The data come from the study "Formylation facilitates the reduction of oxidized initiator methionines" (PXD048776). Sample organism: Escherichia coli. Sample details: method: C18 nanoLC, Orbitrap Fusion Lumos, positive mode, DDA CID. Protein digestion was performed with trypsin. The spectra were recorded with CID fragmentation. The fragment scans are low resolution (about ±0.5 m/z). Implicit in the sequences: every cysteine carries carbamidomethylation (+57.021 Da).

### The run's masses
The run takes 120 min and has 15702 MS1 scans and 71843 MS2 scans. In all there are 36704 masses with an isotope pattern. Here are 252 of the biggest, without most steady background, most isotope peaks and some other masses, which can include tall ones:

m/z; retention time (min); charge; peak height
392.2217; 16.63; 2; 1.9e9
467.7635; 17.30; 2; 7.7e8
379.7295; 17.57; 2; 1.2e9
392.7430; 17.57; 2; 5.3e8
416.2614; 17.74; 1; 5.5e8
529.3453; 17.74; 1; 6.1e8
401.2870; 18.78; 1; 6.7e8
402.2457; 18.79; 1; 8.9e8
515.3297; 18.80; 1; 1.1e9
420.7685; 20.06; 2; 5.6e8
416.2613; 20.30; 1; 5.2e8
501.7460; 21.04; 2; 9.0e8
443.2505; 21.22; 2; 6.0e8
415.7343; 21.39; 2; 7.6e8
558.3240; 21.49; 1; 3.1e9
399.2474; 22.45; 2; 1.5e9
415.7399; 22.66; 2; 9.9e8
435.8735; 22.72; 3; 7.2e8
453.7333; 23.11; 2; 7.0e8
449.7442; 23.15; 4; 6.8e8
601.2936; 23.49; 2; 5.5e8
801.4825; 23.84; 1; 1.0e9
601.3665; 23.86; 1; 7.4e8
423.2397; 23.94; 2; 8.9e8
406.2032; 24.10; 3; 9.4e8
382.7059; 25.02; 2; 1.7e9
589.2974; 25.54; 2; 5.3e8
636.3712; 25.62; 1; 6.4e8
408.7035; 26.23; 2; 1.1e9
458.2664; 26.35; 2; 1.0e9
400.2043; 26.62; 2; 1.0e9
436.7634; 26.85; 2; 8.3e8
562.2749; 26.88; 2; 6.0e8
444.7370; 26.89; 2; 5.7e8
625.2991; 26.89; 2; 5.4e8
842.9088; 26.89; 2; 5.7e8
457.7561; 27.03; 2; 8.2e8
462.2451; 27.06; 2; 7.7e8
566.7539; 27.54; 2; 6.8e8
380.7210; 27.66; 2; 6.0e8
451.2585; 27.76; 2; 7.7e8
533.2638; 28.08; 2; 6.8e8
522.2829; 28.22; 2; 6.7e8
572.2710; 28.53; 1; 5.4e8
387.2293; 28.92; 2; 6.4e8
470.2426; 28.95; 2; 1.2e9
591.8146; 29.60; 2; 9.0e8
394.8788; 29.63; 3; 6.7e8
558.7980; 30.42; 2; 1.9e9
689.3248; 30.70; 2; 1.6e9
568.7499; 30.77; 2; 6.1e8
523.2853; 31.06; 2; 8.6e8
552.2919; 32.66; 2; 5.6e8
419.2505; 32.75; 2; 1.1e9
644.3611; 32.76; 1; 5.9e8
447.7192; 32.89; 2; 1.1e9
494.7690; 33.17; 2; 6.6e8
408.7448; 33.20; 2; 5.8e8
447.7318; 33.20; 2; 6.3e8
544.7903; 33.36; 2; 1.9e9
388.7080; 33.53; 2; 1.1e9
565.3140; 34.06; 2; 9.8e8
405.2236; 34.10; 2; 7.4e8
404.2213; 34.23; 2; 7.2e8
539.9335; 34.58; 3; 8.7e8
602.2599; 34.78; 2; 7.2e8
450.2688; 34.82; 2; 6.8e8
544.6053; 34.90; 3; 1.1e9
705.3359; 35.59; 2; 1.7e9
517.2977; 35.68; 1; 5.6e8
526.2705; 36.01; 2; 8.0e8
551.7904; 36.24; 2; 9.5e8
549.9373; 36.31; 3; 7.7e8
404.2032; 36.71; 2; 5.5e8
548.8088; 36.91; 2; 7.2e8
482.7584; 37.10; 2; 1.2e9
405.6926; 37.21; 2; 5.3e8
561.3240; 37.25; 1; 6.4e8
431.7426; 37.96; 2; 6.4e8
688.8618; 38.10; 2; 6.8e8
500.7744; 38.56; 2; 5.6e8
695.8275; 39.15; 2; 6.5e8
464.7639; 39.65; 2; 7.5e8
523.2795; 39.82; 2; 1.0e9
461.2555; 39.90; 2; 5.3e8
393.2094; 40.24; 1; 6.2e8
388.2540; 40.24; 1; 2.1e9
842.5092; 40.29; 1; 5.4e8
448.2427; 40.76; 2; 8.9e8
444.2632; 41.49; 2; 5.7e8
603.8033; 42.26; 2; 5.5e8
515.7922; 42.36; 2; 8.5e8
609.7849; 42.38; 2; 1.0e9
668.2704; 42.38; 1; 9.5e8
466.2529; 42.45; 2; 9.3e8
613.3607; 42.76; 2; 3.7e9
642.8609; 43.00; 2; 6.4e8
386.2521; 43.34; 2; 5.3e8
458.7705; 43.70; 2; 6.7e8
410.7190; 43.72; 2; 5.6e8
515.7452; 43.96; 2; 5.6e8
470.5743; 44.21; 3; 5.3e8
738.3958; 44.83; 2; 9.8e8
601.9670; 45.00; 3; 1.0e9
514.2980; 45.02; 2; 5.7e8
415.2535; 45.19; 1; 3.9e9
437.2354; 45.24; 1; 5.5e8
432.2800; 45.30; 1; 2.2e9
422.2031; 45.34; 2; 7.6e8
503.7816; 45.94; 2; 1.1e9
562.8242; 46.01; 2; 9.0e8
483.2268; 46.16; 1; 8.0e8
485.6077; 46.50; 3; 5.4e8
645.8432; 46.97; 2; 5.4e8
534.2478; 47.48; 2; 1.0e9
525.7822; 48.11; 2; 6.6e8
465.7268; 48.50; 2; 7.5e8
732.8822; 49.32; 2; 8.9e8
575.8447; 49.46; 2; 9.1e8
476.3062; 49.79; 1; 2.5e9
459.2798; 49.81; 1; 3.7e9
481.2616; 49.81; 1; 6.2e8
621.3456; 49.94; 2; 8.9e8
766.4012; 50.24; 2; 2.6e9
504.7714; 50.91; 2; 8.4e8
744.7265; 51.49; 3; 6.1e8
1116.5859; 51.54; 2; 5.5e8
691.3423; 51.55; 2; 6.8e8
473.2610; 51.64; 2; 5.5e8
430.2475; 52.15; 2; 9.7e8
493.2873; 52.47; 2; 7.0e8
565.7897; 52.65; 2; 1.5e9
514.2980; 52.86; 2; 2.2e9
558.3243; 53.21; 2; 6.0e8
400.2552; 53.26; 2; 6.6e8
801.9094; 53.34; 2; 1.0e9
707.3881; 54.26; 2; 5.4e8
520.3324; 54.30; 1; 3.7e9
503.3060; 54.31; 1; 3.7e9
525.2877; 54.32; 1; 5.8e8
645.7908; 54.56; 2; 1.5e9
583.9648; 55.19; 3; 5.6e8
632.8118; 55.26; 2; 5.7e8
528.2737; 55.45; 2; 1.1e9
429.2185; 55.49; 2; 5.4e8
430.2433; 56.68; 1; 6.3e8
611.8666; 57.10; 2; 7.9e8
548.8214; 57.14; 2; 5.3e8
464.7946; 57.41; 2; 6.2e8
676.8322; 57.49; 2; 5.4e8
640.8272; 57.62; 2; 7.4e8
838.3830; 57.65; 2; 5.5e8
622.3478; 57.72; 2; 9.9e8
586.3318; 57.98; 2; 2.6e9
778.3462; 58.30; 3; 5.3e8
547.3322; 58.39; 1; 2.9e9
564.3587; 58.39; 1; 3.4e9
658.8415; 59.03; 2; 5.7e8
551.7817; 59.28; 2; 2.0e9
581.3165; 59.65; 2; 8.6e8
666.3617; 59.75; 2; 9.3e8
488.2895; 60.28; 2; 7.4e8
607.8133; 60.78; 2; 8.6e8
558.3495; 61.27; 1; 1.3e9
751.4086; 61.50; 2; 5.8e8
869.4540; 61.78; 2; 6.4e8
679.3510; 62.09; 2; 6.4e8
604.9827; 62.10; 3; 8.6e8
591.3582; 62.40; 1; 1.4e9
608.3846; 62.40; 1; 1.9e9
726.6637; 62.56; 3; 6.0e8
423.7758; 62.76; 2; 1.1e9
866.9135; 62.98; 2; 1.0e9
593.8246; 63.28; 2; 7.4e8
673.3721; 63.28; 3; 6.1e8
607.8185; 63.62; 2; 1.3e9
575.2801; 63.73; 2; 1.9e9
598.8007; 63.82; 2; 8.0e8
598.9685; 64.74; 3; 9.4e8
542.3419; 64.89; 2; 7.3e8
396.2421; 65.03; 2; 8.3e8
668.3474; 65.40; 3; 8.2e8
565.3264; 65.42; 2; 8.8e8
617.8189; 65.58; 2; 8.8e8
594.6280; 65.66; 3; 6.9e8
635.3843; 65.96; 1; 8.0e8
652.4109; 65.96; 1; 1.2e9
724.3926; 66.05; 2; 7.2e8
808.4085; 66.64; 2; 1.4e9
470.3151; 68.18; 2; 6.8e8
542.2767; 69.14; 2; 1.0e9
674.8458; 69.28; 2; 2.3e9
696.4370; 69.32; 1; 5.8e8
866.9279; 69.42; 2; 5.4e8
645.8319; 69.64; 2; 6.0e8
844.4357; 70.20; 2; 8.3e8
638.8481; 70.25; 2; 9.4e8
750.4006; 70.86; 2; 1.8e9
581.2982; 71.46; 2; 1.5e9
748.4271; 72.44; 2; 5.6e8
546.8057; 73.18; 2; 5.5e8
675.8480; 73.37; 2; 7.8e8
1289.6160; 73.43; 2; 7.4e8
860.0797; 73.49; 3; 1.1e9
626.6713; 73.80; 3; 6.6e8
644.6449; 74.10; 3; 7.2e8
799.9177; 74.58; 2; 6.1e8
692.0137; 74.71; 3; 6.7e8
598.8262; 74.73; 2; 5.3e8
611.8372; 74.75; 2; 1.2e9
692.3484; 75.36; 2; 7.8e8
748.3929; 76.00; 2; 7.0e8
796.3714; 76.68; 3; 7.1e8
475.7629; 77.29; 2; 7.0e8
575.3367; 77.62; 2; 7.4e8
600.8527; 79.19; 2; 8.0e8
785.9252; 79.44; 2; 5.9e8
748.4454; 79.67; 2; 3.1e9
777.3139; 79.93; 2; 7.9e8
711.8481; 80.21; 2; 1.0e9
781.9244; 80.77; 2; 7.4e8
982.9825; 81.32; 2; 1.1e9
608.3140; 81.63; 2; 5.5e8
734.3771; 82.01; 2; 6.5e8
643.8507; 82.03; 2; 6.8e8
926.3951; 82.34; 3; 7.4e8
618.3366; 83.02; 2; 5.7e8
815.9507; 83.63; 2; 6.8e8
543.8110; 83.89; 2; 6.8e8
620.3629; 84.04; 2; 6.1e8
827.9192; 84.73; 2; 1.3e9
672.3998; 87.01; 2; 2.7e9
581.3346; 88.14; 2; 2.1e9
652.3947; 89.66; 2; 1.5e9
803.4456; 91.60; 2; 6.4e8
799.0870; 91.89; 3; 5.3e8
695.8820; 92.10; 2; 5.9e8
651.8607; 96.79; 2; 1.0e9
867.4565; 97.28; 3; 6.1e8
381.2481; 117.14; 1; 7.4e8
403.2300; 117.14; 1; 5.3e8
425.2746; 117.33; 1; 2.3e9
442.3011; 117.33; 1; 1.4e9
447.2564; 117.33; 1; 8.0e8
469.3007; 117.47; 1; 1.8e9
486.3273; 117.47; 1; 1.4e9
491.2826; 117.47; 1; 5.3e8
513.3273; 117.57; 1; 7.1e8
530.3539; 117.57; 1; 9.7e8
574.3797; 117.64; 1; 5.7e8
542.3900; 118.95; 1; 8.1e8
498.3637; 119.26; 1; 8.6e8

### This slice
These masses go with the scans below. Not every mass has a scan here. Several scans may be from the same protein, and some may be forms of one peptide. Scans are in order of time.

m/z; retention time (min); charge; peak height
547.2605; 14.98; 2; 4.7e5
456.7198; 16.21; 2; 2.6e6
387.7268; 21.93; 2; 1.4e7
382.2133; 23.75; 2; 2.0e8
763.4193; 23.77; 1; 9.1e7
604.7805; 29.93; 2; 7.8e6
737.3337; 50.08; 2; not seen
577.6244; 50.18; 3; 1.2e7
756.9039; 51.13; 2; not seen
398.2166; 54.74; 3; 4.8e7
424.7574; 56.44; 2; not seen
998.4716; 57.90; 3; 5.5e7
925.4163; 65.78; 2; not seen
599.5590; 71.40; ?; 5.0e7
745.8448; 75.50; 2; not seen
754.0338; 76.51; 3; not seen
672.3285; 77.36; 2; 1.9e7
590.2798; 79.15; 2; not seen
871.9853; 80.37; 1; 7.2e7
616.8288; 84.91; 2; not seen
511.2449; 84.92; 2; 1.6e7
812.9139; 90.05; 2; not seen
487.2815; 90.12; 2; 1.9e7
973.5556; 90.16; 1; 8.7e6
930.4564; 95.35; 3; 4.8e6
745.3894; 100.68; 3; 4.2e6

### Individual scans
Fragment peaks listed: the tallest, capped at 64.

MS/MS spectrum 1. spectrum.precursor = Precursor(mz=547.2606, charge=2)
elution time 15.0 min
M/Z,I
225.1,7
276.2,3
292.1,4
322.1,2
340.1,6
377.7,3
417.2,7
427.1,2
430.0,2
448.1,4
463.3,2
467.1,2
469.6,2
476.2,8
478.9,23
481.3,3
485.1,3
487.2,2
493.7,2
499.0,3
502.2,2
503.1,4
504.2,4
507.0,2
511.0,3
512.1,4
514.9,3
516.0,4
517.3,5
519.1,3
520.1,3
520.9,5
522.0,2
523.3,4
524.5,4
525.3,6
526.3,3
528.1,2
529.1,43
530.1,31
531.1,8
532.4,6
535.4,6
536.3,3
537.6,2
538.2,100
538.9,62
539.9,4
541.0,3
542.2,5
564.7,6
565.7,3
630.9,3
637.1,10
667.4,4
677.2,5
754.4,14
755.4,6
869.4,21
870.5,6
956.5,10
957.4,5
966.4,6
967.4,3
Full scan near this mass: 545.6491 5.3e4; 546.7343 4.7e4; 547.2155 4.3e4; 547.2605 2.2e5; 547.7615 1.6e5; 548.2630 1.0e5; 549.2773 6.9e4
Fragment ions: 225.1 (b2) | 322.1 (b3-H2O) | 340.1 (b3) | 417.2 (y3) | 427.1 (b4) | 478.9 (y8 2+) | 538.2 (parent-H2O 2+) | 667.4 (y5) | 677.2 (b6) | 754.4 (y6) | 755.4 (y6 M+1) | 869.4 (y7) | 870.5 (y7 M+1) | 956.5 (y8) | 957.4 (y8 M+1)
First choice: HSDSHLNQR
Est. probability: 0.99
Alternative assignments: none

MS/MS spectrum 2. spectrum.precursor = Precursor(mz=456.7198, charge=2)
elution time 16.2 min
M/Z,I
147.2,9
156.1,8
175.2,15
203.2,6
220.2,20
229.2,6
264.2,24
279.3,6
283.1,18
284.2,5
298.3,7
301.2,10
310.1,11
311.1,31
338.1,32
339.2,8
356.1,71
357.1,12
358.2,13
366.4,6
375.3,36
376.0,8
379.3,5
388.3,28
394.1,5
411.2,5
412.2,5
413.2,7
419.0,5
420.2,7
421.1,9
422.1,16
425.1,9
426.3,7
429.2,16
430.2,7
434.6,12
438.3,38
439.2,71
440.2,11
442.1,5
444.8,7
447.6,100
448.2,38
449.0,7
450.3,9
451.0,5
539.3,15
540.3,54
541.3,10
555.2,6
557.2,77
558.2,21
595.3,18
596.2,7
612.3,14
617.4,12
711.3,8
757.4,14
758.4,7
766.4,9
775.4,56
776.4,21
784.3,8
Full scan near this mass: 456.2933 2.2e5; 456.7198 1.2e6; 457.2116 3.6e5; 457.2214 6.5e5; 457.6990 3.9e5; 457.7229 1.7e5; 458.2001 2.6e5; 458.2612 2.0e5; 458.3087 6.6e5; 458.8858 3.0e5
Fragment ions: 147.2 (y1) | 279.3 (y6 2+) | 283.1 (y3-H2O) | 301.2 (y3) | 338.1 (b2-H2O) | 356.1 (b2) | 357.1 (b2 M+1) | 358.2 (y4) | 388.3 (y7 2+) | 411.2 (y5-H2O) | 412.2 (y5-NH3) | 429.2 (y5) | 447.6 (parent-H2O 2+) | 539.3 (y6-H2O) | 540.3 (y6-NH3) | 541.3 (y6-NH3 M+1) | 555.2 (b4) | 557.2 (y6) | 558.2 (y6 M+1) | 595.3 (b5-NH3) | 596.2 (b5-NH3 M+1) | 612.3 (b5) | 757.4 (y7-H2O) | 766.4 (b7) | 775.4 (y7) | 776.4 (y7 M+1)
First choice: HW[Dioxidation]QAGPGK
Est. probability: 0.90
Alternative assignments: none

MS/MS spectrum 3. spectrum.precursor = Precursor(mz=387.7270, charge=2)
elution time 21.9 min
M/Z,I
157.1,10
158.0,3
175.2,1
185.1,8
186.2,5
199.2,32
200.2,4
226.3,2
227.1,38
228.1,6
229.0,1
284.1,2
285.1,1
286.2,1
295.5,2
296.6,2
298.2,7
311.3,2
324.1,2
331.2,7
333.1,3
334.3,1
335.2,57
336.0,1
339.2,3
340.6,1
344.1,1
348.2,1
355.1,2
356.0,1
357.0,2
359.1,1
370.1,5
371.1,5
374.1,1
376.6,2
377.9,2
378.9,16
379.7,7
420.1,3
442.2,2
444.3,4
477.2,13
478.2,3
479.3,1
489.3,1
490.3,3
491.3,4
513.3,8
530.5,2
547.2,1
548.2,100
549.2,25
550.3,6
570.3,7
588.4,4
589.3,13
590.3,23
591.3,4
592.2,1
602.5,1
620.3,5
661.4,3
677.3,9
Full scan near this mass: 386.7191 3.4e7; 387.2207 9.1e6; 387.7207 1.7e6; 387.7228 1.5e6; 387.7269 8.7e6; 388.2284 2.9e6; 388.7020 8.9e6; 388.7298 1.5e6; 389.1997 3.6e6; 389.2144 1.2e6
Fragment ions: 157.1 (y1-H2O) | 284.1 (b3) | 333.1 (y3) | 378.9 (parent-H2O 2+) | 420.1 (y4) | 491.3 (y5) | 513.3 (b6)
First choice: VALASASR
Est. probability: 0.55
Alternative assignments: none

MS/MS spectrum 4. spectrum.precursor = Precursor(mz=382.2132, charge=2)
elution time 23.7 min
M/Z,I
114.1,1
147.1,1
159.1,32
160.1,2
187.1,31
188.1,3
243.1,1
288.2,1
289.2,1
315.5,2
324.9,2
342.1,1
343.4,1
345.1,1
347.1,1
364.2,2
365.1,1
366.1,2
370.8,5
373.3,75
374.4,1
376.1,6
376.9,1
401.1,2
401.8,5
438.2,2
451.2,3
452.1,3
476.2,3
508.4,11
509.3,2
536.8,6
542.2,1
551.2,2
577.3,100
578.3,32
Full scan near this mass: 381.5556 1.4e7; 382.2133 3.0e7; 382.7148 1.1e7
Fragment ions: 159.1 (a2) | 187.1 (b2) | 373.3 (parent-H2O 2+) | 577.3 (y5) | 578.3 (y5 M+1)
First choice: SVTESLK
Est. probability: 0.85
Alternative assignments: none

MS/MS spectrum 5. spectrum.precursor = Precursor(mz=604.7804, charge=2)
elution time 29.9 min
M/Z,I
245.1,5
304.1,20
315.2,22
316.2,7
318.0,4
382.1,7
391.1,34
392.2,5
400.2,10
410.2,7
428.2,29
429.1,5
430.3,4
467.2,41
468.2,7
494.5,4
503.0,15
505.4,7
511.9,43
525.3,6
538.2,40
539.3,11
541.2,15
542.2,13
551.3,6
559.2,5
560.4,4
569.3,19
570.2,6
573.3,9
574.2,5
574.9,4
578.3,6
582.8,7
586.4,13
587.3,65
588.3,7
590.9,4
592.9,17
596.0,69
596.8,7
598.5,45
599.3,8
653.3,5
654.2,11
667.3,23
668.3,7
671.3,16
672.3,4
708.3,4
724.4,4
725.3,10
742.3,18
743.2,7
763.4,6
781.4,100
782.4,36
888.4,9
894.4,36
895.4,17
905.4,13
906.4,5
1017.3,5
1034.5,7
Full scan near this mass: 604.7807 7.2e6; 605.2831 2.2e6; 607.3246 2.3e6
Fragment ions: 304.1 (y2) | 315.2 (b3) | 391.1 (y6 2+) | 400.2 (a4) | 410.2 (b4-H2O) | 428.2 (b4) | 429.1 (b4 M+1) | 467.2 (y3) | 468.2 (y3 M+1) | 511.9 (y8 2+) | 525.3 (b5-NH3) | 538.2 (y4) | 539.3 (y4 M+1) | 569.3 (y9 2+) | 596.0 (parent-H2O 2+) | 653.3 (b6-H2O) | 654.2 (b6-NH3) | 667.3 (y5) | 668.3 (y5 M+1) | 671.3 (b6) | 672.3 (b6 M+1) | 724.4 (b7-H2O) | 725.3 (b7-NH3) | 742.3 (b7) | 743.2 (b7 M+1) | 763.4 (y6-H2O) | 781.4 (y6) | 782.4 (y6 M+1) | 888.4 (b8-NH3) | 894.4 (y7) | 895.4 (y7 M+1) | 905.4 (b8) | 906.4 (b8 M+1) | 1034.5 (b9)
First choice: ADQINEAYER
Est. probability: 0.99
Alternative assignments: none

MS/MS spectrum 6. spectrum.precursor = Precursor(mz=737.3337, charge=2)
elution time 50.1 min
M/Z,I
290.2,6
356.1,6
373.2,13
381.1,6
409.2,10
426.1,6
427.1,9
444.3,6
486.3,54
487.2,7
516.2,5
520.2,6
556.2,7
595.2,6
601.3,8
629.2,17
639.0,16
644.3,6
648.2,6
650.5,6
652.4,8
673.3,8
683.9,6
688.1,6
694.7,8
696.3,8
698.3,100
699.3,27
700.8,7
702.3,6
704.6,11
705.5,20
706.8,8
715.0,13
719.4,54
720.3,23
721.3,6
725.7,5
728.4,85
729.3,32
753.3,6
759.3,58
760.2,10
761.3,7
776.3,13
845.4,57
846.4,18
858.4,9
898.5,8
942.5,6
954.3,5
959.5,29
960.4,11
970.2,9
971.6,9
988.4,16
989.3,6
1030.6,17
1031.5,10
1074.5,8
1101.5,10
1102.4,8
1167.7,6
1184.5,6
Fragment ions: 290.2 (y2) | 356.1 (b3-NH3) | 373.2 (b3) | 426.1 (b4-H2O) | 427.1 (b4-NH3) | 444.3 (b4) | 486.3 (y4) | 601.3 (y5) | 629.2 (b6) | 673.3 (y12 2+) | 698.3 (y6) | 699.3 (y6 M+1) | 728.4 (parent-H2O 2+) | 759.3 (b7-NH3) | 760.2 (b7-NH3 M+1) | 776.3 (b7) | 845.4 (y7) | 846.4 (y7 M+1) | 942.5 (y8-NH3) | 959.5 (y8) | 960.4 (y8 M+1) | 988.4 (b9) | 989.3 (b9 M+1) | 1030.6 (y9) | 1031.5 (y9 M+1) | 1101.5 (y10) | 1102.4 (y10 M+1) | 1184.5 (b11)
First choice: QDEAANFPDPVDR
Est. probability: 0.99
Alternative assignments: none

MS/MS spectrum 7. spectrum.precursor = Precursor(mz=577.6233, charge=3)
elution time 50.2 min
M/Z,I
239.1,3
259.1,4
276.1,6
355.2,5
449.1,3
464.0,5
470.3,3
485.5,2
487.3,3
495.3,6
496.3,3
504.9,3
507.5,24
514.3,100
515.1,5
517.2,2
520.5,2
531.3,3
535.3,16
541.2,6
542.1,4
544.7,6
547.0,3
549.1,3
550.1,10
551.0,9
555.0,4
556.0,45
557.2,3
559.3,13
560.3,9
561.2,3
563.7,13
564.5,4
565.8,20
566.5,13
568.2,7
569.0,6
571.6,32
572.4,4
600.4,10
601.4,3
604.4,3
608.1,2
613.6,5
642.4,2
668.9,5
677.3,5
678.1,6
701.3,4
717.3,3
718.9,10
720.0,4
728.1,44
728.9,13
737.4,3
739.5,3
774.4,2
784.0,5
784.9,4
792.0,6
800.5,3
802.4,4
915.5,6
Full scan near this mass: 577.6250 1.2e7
Fragment ions: 507.5 (y8 2+) | 563.7 (y9 2+) | 565.8 (b9 2+) | 571.6 (parent-H2O 3+) | 600.4 (y5) | 601.4 (y5 M+1) | 717.3 (b6) | 718.9 (b12-H2O 2+ or y12-H2O 2+) | 728.1 (y12 2+ or b12 2+) | 737.4 (y6)
First choice: M[Oxidation]QTQVLFEHPLNEK picked at isotope +1
Est. probability: 0.99
Alternative assignments: none

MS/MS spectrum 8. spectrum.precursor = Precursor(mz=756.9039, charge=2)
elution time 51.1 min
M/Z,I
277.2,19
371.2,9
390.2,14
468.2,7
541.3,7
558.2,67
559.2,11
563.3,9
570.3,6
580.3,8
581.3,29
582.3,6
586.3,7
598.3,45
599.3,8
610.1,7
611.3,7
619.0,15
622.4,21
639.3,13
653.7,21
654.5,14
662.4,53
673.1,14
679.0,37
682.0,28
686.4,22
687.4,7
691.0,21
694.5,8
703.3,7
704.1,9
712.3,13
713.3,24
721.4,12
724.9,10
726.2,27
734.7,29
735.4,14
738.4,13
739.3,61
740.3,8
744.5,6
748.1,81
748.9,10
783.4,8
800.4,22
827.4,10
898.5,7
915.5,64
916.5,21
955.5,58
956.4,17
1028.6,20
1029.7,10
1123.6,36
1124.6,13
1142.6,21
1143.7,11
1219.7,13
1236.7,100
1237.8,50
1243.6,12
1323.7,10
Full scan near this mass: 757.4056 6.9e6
Fragment ions: 277.2 (y3) | 371.2 (b4) | 390.2 (y4) | 468.2 (b5-NH3) | 541.3 (y6-NH3) | 558.2 (y6) | 559.2 (y6 M+1) | 570.3 (a6) | 580.3 (b6-H2O) | 581.3 (b6-NH3) | 582.3 (b6-NH3 M+1) | 598.3 (b6) | 599.3 (b6 M+1) | 619.0 (b12 2+) | 622.4 (y12 2+) | 662.4 (b13 2+) | 679.0 (y13 2+) | 686.4 (y7) | 687.4 (y7 M+1) | 691.0 (b14 2+) | 713.3 (b7) | 748.1 (parent-H2O 2+) | 783.4 (y8-NH3) | 800.4 (y8) | 827.4 (b8) | 898.5 (y9-NH3) | 915.5 (y9) | 916.5 (y9 M+1) | 955.5 (b9) | 956.4 (b9 M+1) | 1028.6 (y10) | 1029.7 (y10 M+1) | 1123.6 (b11) | 1142.6 (y11) | 1143.7 (y11 M+1) | 1219.7 (b12-NH3) | 1236.7 (b12) | 1237.8 (b12 M+1) | 1243.6 (y12) | 1323.7 (b13)
First choice: GVLTNIDNKPALSGN
Est. probability: 0.99
Alternative assignments: none

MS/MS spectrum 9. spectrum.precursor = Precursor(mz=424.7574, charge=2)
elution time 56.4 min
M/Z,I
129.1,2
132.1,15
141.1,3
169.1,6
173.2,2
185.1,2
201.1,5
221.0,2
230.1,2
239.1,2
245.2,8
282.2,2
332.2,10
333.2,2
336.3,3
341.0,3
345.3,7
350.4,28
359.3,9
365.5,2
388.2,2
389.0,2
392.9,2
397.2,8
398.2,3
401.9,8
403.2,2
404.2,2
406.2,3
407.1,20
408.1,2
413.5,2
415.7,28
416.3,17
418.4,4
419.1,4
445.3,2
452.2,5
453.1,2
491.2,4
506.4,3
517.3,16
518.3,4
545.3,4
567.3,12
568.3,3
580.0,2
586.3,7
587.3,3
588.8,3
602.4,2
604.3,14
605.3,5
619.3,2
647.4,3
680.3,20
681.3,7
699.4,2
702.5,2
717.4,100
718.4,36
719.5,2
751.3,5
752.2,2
Fragment ions: 132.1 (y1) | 245.2 (y2) | 332.2 (y3) | 359.3 (b7 2+) | 404.2 (b4) | 415.7 (parent-H2O 2+) | 517.3 (b5) | 518.3 (b5 M+1) | 586.3 (b6-H2O) | 604.3 (b6) | 605.3 (b6 M+1) | 619.3 (y6) | 699.4 (b7-H2O) | 717.4 (b7) | 718.4 (b7 M+1)
First choice: KTSSLSIL
Est. probability: 0.99
Alternative assignments: none

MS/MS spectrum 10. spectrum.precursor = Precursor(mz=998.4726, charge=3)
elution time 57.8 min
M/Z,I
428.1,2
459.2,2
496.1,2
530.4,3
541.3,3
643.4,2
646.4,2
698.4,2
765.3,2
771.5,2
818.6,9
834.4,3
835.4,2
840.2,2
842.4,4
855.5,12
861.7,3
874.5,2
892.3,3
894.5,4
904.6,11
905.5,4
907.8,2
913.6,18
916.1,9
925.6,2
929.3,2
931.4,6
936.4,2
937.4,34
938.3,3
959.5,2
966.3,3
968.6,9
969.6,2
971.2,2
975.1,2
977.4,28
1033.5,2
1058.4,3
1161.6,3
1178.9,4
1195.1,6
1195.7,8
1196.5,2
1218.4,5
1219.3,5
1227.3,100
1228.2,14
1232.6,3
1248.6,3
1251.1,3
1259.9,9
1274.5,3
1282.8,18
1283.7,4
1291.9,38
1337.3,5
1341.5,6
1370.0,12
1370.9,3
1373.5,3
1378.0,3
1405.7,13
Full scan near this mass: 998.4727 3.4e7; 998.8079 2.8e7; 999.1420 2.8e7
Fragment ions: 530.4 (y4) | 541.3 (b6) | 643.4 (y5) | 698.4 (y11 2+) | 771.5 (y6) | 818.6 (y20 3+ or y13-H2O 2+) | 842.4 (y7) | 855.5 (y21-H2O 3+ or y14 2+) | 904.6 (y15 2+) | 913.6 (y23 3+) | 929.3 (b9) | 937.4 (y24 3+) | 968.6 (y16 2+) | 1058.4 (b10) | 1227.3 (y20 2+) | 1259.9 (b23-NH3 2+) | 1282.8 (y21-H2O 2+) | 1291.9 (y21 2+) | 1370.0 (y23 2+)
First choice: AIAGVEPYQEKPGEEYM[Oxidation]NEAQLAHFR
Est. probability: 0.99
Alternative assignments: none

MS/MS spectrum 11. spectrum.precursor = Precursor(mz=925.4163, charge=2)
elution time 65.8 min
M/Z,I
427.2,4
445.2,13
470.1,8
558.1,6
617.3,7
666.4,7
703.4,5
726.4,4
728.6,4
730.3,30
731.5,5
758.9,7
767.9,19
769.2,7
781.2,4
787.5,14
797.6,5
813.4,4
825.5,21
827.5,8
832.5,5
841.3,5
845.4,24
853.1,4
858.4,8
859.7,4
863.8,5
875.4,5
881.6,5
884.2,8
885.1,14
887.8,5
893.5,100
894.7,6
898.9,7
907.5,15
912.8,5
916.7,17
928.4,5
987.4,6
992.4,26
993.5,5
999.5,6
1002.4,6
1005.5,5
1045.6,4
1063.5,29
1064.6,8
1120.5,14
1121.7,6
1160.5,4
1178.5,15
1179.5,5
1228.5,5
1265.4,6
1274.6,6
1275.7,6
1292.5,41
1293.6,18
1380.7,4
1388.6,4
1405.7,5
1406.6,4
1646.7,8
Fragment ions: 427.2 (b4-H2O) | 445.2 (b4) | 470.1 (y4) | 617.3 (y5) | 703.4 (y12 2+) | 730.3 (y6) | 731.5 (y6 M+1) | 767.9 (y13 2+) | 787.5 (b7) | 825.5 (y14 2+) | 841.3 (b8-NH3) | 845.4 (y7) | 858.4 (b8) | 916.7 (parent-H2O 2+) | 987.4 (b9-H2O) | 992.4 (y8) | 993.5 (y8 M+1) | 1005.5 (b9) | 1045.6 (y9-H2O) | 1063.5 (y9) | 1064.6 (y9 M+1) | 1120.5 (b10) | 1160.5 (y10-H2O) | 1178.5 (y10) | 1179.5 (y10 M+1) | 1274.6 (y11-H2O) | 1275.7 (y11-H2O M+1) | 1292.5 (y11) | 1293.6 (y11 M+1) | 1380.7 (b12) | 1388.6 (y12-NH3) | 1405.7 (y12) | 1406.6 (y12 M+1) | 1646.7 (b14)
First choice: SLDEINDAFDLM[Oxidation]HEGK
Est. probability: 0.99
Alternative assignments: none

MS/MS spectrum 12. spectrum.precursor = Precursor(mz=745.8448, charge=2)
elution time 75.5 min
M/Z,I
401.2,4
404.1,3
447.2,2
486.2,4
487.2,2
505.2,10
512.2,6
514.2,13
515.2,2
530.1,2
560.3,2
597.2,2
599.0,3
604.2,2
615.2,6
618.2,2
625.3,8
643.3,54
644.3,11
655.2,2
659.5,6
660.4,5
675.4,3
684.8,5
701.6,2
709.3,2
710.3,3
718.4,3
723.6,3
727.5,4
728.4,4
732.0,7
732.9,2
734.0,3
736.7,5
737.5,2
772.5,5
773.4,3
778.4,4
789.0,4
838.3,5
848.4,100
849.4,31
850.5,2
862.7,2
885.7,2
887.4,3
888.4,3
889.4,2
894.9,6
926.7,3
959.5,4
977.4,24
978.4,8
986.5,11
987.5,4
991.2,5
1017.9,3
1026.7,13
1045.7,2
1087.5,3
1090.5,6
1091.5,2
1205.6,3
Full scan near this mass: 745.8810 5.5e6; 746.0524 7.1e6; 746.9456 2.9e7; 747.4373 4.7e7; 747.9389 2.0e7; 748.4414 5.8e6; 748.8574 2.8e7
Fragment ions: 401.2 (b4) | 404.1 (y3) | 486.2 (a5) | 505.2 (y4) | 514.2 (b5) | 515.2 (b5 M+1) | 604.2 (y5) | 625.3 (b6-H2O) | 643.3 (b6) | 644.3 (b6 M+1) | 848.4 (y7) | 849.4 (y7 M+1) | 887.4 (b8) | 959.5 (y8-H2O) | 977.4 (y8) | 978.4 (y8 M+1) | 986.5 (b9) | 987.5 (b9 M+1) | 1087.5 (b10) | 1090.5 (y9) | 1091.5 (y9 M+1) | 1205.6 (y10)
First choice: GDIDLEPFVTHTM[Oxidation]
Est. probability: 0.99
Alternative assignments: none

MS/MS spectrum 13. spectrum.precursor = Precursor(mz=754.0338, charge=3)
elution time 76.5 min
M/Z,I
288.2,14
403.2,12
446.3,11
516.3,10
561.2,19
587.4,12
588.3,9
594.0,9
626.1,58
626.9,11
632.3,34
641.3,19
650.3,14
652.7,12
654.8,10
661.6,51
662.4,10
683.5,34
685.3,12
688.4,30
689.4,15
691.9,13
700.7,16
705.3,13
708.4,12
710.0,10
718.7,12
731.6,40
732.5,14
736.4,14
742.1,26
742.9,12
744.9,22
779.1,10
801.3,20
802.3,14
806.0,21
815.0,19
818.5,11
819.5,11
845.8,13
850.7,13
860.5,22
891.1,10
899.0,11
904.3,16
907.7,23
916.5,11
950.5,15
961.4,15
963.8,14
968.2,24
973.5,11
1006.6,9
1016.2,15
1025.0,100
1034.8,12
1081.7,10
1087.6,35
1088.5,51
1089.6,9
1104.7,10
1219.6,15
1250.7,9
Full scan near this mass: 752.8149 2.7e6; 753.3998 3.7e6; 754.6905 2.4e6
Fragment ions: 288.2 (y2) | 446.3 (y4) | 561.2 (y5) | 594.0 (b11 2+) | 632.3 (y6) | 650.3 (b12 2+) | 691.9 (b13-H2O 2+) | 705.3 (y20 3+) | 731.6 (y7) | 732.5 (y7 M+1) | 806.0 (b15-H2O 2+) | 850.7 (b16 2+) | 860.5 (y8) | 961.4 (y9)
First choice: FAHSN[Deamidated]GQLNDTLTEVADGTLR
Est. probability: 0.70
Alternative assignments: FAHSNGQLN[Deamidated]DTLTEVADGTLR (confidence 0.25)
The doubt is over which residue is modified.

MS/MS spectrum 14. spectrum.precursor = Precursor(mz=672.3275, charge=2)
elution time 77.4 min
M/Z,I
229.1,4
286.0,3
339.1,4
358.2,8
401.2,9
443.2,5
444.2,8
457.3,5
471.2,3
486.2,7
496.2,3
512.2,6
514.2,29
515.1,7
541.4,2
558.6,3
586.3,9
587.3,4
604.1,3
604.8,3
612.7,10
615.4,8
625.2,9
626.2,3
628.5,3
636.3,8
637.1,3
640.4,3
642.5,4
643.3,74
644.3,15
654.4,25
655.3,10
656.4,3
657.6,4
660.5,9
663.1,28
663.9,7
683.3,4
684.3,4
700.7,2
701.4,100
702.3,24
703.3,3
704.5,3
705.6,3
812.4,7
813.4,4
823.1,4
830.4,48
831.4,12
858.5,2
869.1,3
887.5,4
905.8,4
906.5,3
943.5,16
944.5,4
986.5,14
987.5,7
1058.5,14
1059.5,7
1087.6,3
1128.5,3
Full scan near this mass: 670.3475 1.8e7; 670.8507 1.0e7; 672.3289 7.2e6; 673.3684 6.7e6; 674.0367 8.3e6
Relative to scan 12, this peptide measures about 147.03 Da lighter. Shared peaks include that scan's b4, b5, b6, b8, b9 and b10. Moved by the same mass: scan 12's y4 to 358.2 (y3 here), y5 to 457.3 (y4 here), y7 to 701.4 (y6 here), y8 to 830.4 (y7 here), y9 to 943.5 (y8 here).
Fragment ions: 286.0 (b3) | 358.2 (y3) | 401.2 (b4) | 457.3 (y4) | 486.2 (a5) | 496.2 (b5-H2O) | 514.2 (b5) | 515.1 (b5 M+1) | 586.3 (y5-H2O or y10 2+) | 625.2 (b6-H2O) | 626.2 (b6-H2O M+1) | 643.3 (b6) | 644.3 (b6 M+1) | 663.1 (parent-H2O 2+) | 683.3 (y6-H2O) | 701.4 (y6) | 702.3 (y6 M+1) | 812.4 (y7-H2O) | 813.4 (y7-H2O M+1) | 830.4 (y7) | 831.4 (y7 M+1) | 887.5 (b8) | 943.5 (y8) | 944.5 (y8 M+1) | 986.5 (b9) | 987.5 (b9 M+1) | 1058.5 (y9) | 1087.6 (b10)
First choice: GDIDLEPFVTHT
Est. probability: 0.99
Alternative assignments: none

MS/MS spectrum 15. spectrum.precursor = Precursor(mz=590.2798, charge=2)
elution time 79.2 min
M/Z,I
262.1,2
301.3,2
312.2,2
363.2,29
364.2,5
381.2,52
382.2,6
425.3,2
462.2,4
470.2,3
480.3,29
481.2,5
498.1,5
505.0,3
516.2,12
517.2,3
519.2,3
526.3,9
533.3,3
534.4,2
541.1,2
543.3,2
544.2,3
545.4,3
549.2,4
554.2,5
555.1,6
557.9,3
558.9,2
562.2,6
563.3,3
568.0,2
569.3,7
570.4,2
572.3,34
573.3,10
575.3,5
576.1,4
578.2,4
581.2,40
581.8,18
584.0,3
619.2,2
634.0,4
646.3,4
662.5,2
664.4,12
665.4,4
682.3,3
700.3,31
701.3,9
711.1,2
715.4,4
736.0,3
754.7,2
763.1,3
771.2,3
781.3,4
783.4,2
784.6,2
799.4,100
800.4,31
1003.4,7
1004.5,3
Fragment ions: 363.2 (y4-H2O) | 381.2 (y4) | 382.2 (y4 M+1) | 462.2 (y5-H2O) | 480.3 (y5) | 481.2 (y5 M+1) | 498.1 (b5-H2O) | 516.2 (b5) | 517.2 (b5 M+1) | 575.3 (y6-H2O) | 581.2 (parent-H2O 2+) | 646.3 (y7-H2O) | 664.4 (y7) | 665.4 (y7 M+1) | 682.3 (b7-H2O) | 700.3 (b7) | 701.3 (b7 M+1) | 781.3 (b8-H2O) | 799.4 (b8) | 800.4 (b8 M+1) | 1003.4 (b10) | 1004.5 (b10 M+1)
First choice: EGDDVALVGFGT
Est. probability: 0.90
Alternative assignments: none

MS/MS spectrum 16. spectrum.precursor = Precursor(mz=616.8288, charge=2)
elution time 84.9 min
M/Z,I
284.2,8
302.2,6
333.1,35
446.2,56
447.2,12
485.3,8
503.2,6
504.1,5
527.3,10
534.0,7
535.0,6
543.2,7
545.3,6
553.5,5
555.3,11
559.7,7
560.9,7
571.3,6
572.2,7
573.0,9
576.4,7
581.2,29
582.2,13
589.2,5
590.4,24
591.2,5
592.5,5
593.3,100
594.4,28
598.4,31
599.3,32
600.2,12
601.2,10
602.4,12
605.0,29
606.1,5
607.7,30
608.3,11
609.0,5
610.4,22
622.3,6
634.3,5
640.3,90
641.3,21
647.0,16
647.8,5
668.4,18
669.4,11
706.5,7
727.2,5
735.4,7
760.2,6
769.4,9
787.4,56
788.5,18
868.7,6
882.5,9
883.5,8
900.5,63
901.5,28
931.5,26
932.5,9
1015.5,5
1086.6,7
Fragment ions: 284.2 (b3-H2O) | 302.2 (b3) | 333.1 (y3) | 446.2 (y4) | 447.2 (y4 M+1) | 527.3 (b5) | 593.3 (y5) | 594.4 (y5 M+1) | 607.7 (parent-H2O 2+) | 622.3 (b6-H2O) | 640.3 (b6) | 641.3 (b6 M+1) | 706.5 (y6) | 769.4 (b7-H2O) | 787.4 (b7) | 788.5 (b7 M+1) | 882.5 (b8-H2O) | 900.5 (b8) | 901.5 (b8 M+1) | 931.5 (y8) | 932.5 (y8 M+1) | 1015.5 (b9) | 1086.6 (b10)
First choice: TTVPQIFIDAQ
Est. probability: 0.99
Alternative assignments: none

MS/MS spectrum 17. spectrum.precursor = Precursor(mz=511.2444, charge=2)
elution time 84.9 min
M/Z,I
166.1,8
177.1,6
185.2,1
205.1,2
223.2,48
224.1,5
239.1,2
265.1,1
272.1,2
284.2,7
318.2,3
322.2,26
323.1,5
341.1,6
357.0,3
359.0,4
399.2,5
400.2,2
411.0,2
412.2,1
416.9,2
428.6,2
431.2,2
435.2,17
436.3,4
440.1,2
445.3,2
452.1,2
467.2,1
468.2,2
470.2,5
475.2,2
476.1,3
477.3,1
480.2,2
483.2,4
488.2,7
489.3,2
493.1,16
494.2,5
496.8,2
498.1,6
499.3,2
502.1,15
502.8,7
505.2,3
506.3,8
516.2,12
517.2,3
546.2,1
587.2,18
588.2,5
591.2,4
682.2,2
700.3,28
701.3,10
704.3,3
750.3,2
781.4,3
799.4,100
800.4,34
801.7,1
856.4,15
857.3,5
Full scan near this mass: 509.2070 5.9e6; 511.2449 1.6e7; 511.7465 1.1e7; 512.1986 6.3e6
Against scan 15, this peptide measures about 158.07 Da lighter. Shared peaks include that scan's b5, b7 and b8. Moved by the same mass: that scan's y4 to 223.2 (y2 here), y5 to 322.2 (y3 here), y7 to 506.3 (y5 here).
Fragment ions: 166.1 (y1) | 223.2 (y2) | 284.2 (b3-H2O) | 322.2 (y3) | 399.2 (b4-H2O) | 400.2 (b4-H2O M+1) | 435.2 (y4) | 436.3 (y4 M+1) | 498.1 (b5-H2O) | 499.3 (b5-H2O M+1) | 502.1 (parent-H2O 2+) | 506.3 (y5) | 516.2 (b5) | 517.2 (b5 M+1) | 587.2 (b6) | 588.2 (b6 M+1) | 700.3 (b7) | 701.3 (b7 M+1) | 781.4 (b8-H2O) | 799.4 (b8) | 800.4 (b8 M+1) | 856.4 (b9) | 857.3 (b9 M+1)
First choice: EGDDVALVGF
Est. probability: 0.99
Alternative assignments: none

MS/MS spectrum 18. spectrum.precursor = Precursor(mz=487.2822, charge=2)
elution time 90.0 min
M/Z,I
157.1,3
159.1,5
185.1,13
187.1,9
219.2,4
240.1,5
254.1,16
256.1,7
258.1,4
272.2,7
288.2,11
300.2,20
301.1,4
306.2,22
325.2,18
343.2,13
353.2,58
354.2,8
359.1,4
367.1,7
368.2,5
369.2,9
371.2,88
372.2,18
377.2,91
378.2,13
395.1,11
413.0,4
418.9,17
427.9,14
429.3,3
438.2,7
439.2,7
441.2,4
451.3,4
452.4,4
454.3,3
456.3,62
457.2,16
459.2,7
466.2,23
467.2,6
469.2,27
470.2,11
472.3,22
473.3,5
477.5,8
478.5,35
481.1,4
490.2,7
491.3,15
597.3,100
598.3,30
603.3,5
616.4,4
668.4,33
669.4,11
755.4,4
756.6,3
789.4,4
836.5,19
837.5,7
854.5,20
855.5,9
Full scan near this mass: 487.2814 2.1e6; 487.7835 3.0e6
Fragment ions: 157.1 (a2) | 185.1 (b2) | 219.2 (y2) | 272.2 (a3) | 288.2 (y3-H2O) | 300.2 (b3) | 306.2 (y3) | 343.2 (a4) | 353.2 (b4-H2O) | 359.1 (y4-H2O) | 371.2 (b4) | 372.2 (b4 M+1) | 377.2 (y4) | 378.2 (y4 M+1) | 466.2 (b5-H2O) | 467.2 (b5-H2O M+1) | 472.3 (y5-H2O) | 473.3 (y5-H2O M+1) | 478.5 (parent-H2O 2+) | 490.2 (y5) | 597.3 (b6) | 598.3 (b6 M+1) | 603.3 (y6) | 668.4 (b7) | 669.4 (b7 M+1) | 755.4 (b8) | 789.4 (y8) | 836.5 (b9-H2O) | 837.5 (b9-H2O M+1) | 854.5 (b9) | 855.5 (b9 M+1)
First choice: ALDAIIASVT
Est. probability: 0.99
Alternative assignments: none

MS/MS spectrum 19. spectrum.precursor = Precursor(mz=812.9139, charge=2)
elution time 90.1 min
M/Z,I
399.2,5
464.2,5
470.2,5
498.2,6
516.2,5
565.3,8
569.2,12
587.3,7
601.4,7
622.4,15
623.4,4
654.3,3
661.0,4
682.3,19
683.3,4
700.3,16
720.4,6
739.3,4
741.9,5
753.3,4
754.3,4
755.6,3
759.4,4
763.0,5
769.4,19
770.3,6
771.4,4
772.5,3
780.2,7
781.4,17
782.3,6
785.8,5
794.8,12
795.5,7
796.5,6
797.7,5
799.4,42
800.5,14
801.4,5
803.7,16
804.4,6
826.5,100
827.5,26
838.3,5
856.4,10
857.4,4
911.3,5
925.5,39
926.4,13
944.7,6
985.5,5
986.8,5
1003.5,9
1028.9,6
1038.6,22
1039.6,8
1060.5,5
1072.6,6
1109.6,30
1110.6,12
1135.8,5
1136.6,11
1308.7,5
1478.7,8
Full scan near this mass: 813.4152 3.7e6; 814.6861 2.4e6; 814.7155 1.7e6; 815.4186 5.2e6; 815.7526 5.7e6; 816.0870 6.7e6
Compared with scan 15, the neutral mass is about 445.27 Da heavier. Recurring here: that scan's b5, b7, b8 and b10. Moved by the same mass: that scan's y4 to 826.5 (y8 here), y5 to 925.5 (y9 here), y7 to 1109.6 (y11 here).
Fragment ions: 399.2 (b4-H2O) | 464.2 (y4) | 498.2 (b5-H2O) | 516.2 (b5) | 565.3 (y5) | 569.2 (b6-H2O) | 587.3 (b6) | 622.4 (y6) | 623.4 (y6 M+1) | 682.3 (b7-H2O) | 700.3 (b7) | 769.4 (y7) | 770.3 (y7 M+1) | 781.4 (b8-H2O) | 782.3 (b8-H2O M+1) | 799.4 (b8) | 800.5 (b8 M+1) | 803.7 (parent-H2O 2+) | 826.5 (y8) | 827.5 (y8 M+1) | 838.3 (b9-H2O) | 856.4 (b9) | 857.4 (b9 M+1) | 925.5 (y9) | 926.4 (y9 M+1) | 985.5 (b10-H2O) | 1003.5 (b10) | 1038.6 (y10) | 1039.6 (y10 M+1) | 1060.5 (b11) | 1109.6 (y11) | 1110.6 (y11 M+1) | 1308.7 (b13)
First choice: EGDDVALVGFGTFAVK
Est. probability: 0.99
Alternative assignments: none

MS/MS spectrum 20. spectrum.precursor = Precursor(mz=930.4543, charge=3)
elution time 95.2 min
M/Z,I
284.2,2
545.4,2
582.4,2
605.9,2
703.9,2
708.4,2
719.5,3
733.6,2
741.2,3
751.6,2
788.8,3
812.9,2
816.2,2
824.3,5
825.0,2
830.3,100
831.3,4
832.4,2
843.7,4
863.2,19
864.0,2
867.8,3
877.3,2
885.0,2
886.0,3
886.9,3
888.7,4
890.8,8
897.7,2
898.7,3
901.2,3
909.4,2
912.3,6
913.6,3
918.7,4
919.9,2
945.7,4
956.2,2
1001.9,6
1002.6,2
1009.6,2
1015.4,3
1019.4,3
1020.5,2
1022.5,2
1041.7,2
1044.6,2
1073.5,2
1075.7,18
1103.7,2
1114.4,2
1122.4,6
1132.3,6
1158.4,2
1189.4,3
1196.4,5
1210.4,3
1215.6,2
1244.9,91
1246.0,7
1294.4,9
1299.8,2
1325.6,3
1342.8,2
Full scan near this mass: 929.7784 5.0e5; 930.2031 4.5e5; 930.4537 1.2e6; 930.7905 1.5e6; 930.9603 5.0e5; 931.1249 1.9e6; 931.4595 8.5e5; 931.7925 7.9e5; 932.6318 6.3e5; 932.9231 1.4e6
Fragment ions: 545.4 (y5) | 708.4 (y6) | 830.3 (y22 3+) | 863.2 (y23 3+) | 890.8 (y24-H2O 3+) | 945.7 (y17 2+) | 1015.4 (b9) | 1041.7 (b19 2+) | 1075.7 (y19 2+) | 1132.3 (y20 2+) | 1244.9 (y22 2+) | 1294.4 (y23 2+) | 1325.6 (y12)
First choice: TTVPQIFIDAQHIGGCDDLYALDAR
Est. probability: 0.99
Alternative assignments: none

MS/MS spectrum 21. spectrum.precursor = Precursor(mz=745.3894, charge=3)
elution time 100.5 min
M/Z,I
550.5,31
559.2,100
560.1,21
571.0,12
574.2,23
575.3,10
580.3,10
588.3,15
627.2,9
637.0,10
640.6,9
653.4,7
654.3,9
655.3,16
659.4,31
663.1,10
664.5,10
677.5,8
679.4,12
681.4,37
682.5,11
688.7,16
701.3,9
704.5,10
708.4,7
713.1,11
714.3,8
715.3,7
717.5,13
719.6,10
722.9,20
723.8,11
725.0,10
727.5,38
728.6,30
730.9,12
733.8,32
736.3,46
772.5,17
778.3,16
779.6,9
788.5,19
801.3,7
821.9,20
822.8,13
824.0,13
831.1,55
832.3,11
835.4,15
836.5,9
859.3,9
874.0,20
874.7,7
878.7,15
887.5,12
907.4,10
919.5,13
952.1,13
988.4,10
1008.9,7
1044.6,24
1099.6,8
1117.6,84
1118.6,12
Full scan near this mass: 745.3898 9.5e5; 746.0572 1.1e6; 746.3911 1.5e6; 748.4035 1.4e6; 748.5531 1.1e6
Fragment ions: 550.5 (b10-H2O 2+ or y10-H2O 2+) | 559.2 (b10 2+ or y10 2+) | 588.3 (y5) | 659.4 (y6) | 664.5 (y12 2+) | 772.5 (y7) | 778.3 (b7) | 788.5 (b14 2+) | 831.1 (y15 2+) | 887.5 (y16 2+) | 907.4 (b8) | 919.5 (y8) | 1044.6 (b19 2+) | 1117.6 (y10) | 1118.6 (y10 M+1)
First choice: ANQFLGM[Oxidation]EPLPTFIANDVIK
Est. probability: 0.90
Alternative assignments: none

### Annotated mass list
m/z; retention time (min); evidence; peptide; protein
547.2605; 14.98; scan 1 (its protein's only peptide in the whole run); HSDSHLNQR; ybbJ (rests on one peptide)
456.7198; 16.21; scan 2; HW[Dioxidation]QAGPGK; yahK
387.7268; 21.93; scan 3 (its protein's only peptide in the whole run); VALASASR (uncertain); ycaI, if the peptide is right (rests on one peptide)
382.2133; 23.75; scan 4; SVTESLK; hupB
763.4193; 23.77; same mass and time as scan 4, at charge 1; SVTESLK; hupB
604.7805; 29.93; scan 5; ADQINEAYER; yahK
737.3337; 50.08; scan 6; QDEAANFPDPVDR; dksA
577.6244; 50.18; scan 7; M[Oxidation]QTQVLFEHPLNEK picked at isotope +1; zapD
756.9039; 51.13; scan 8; GVLTNIDNKPALSGN; bamE
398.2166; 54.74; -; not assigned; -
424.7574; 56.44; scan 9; KTSSLSIL; dksA
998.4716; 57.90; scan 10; AIAGVEPYQEKPGEEYM[Oxidation]NEAQLAHFR; dksA
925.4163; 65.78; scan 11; SLDEINDAFDLM[Oxidation]HEGK; frmA
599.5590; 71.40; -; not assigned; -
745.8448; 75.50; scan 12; GDIDLEPFVTHTM[Oxidation]; frmA
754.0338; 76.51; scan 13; FAHSN[Deamidated]GQLNDTLTEVADGTLR (site uncertain); mdaB
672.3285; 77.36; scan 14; GDIDLEPFVTHT; frmA
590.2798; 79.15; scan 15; EGDDVALVGFGT; hupB
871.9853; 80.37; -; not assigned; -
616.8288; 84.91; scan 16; TTVPQIFIDAQ; grxC
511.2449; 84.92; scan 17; EGDDVALVGF; hupB
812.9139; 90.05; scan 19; EGDDVALVGFGTFAVK; hupB
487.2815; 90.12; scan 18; ALDAIIASVT; hupB
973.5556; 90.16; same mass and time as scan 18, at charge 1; ALDAIIASVT; hupB
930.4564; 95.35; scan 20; TTVPQIFIDAQHIGGCDDLYALDAR; grxC
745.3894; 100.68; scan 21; ANQFLGM[Oxidation]EPLPTFIANDVIK; mdaB

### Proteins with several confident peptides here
- Scans 2 and 5: 2 peptides of Aldehyde reductase YahK (yahK, P75691). These scans cover residues 169-176 and 321-330 of its 349 residues.
- Scans 4, 15, 17, 18 and 19: 5 peptides of DNA-binding protein HU-beta (hupB, P0ACF6). These scans cover residues 24-53 of its 90 residues.
- Scans 6, 9 and 10: 3 peptides of RNA polymerase-binding transcription factor DksA (dksA, P0ABS3). These scans cover residues 8-41 and 63-75 of its 151 residues.
- Scans 11, 12 and 14: 3 peptides of S-(hydroxymethyl)glutathione dehydrogenase (frmA, Q8X5J4). These scans cover residues 333-361 of its 369 residues.
- Scans 13 and 21: 2 peptides of NADPH:quinone oxidoreductase MdaB (mdaB, P0AEY7). These scans cover residues 13-33 and 154-173 of its 193 residues.
- Scans 16 and 20: 2 peptides of Glutaredoxin 3 (grxC, P0AC64). These scans cover residues 51-75 of its 83 residues.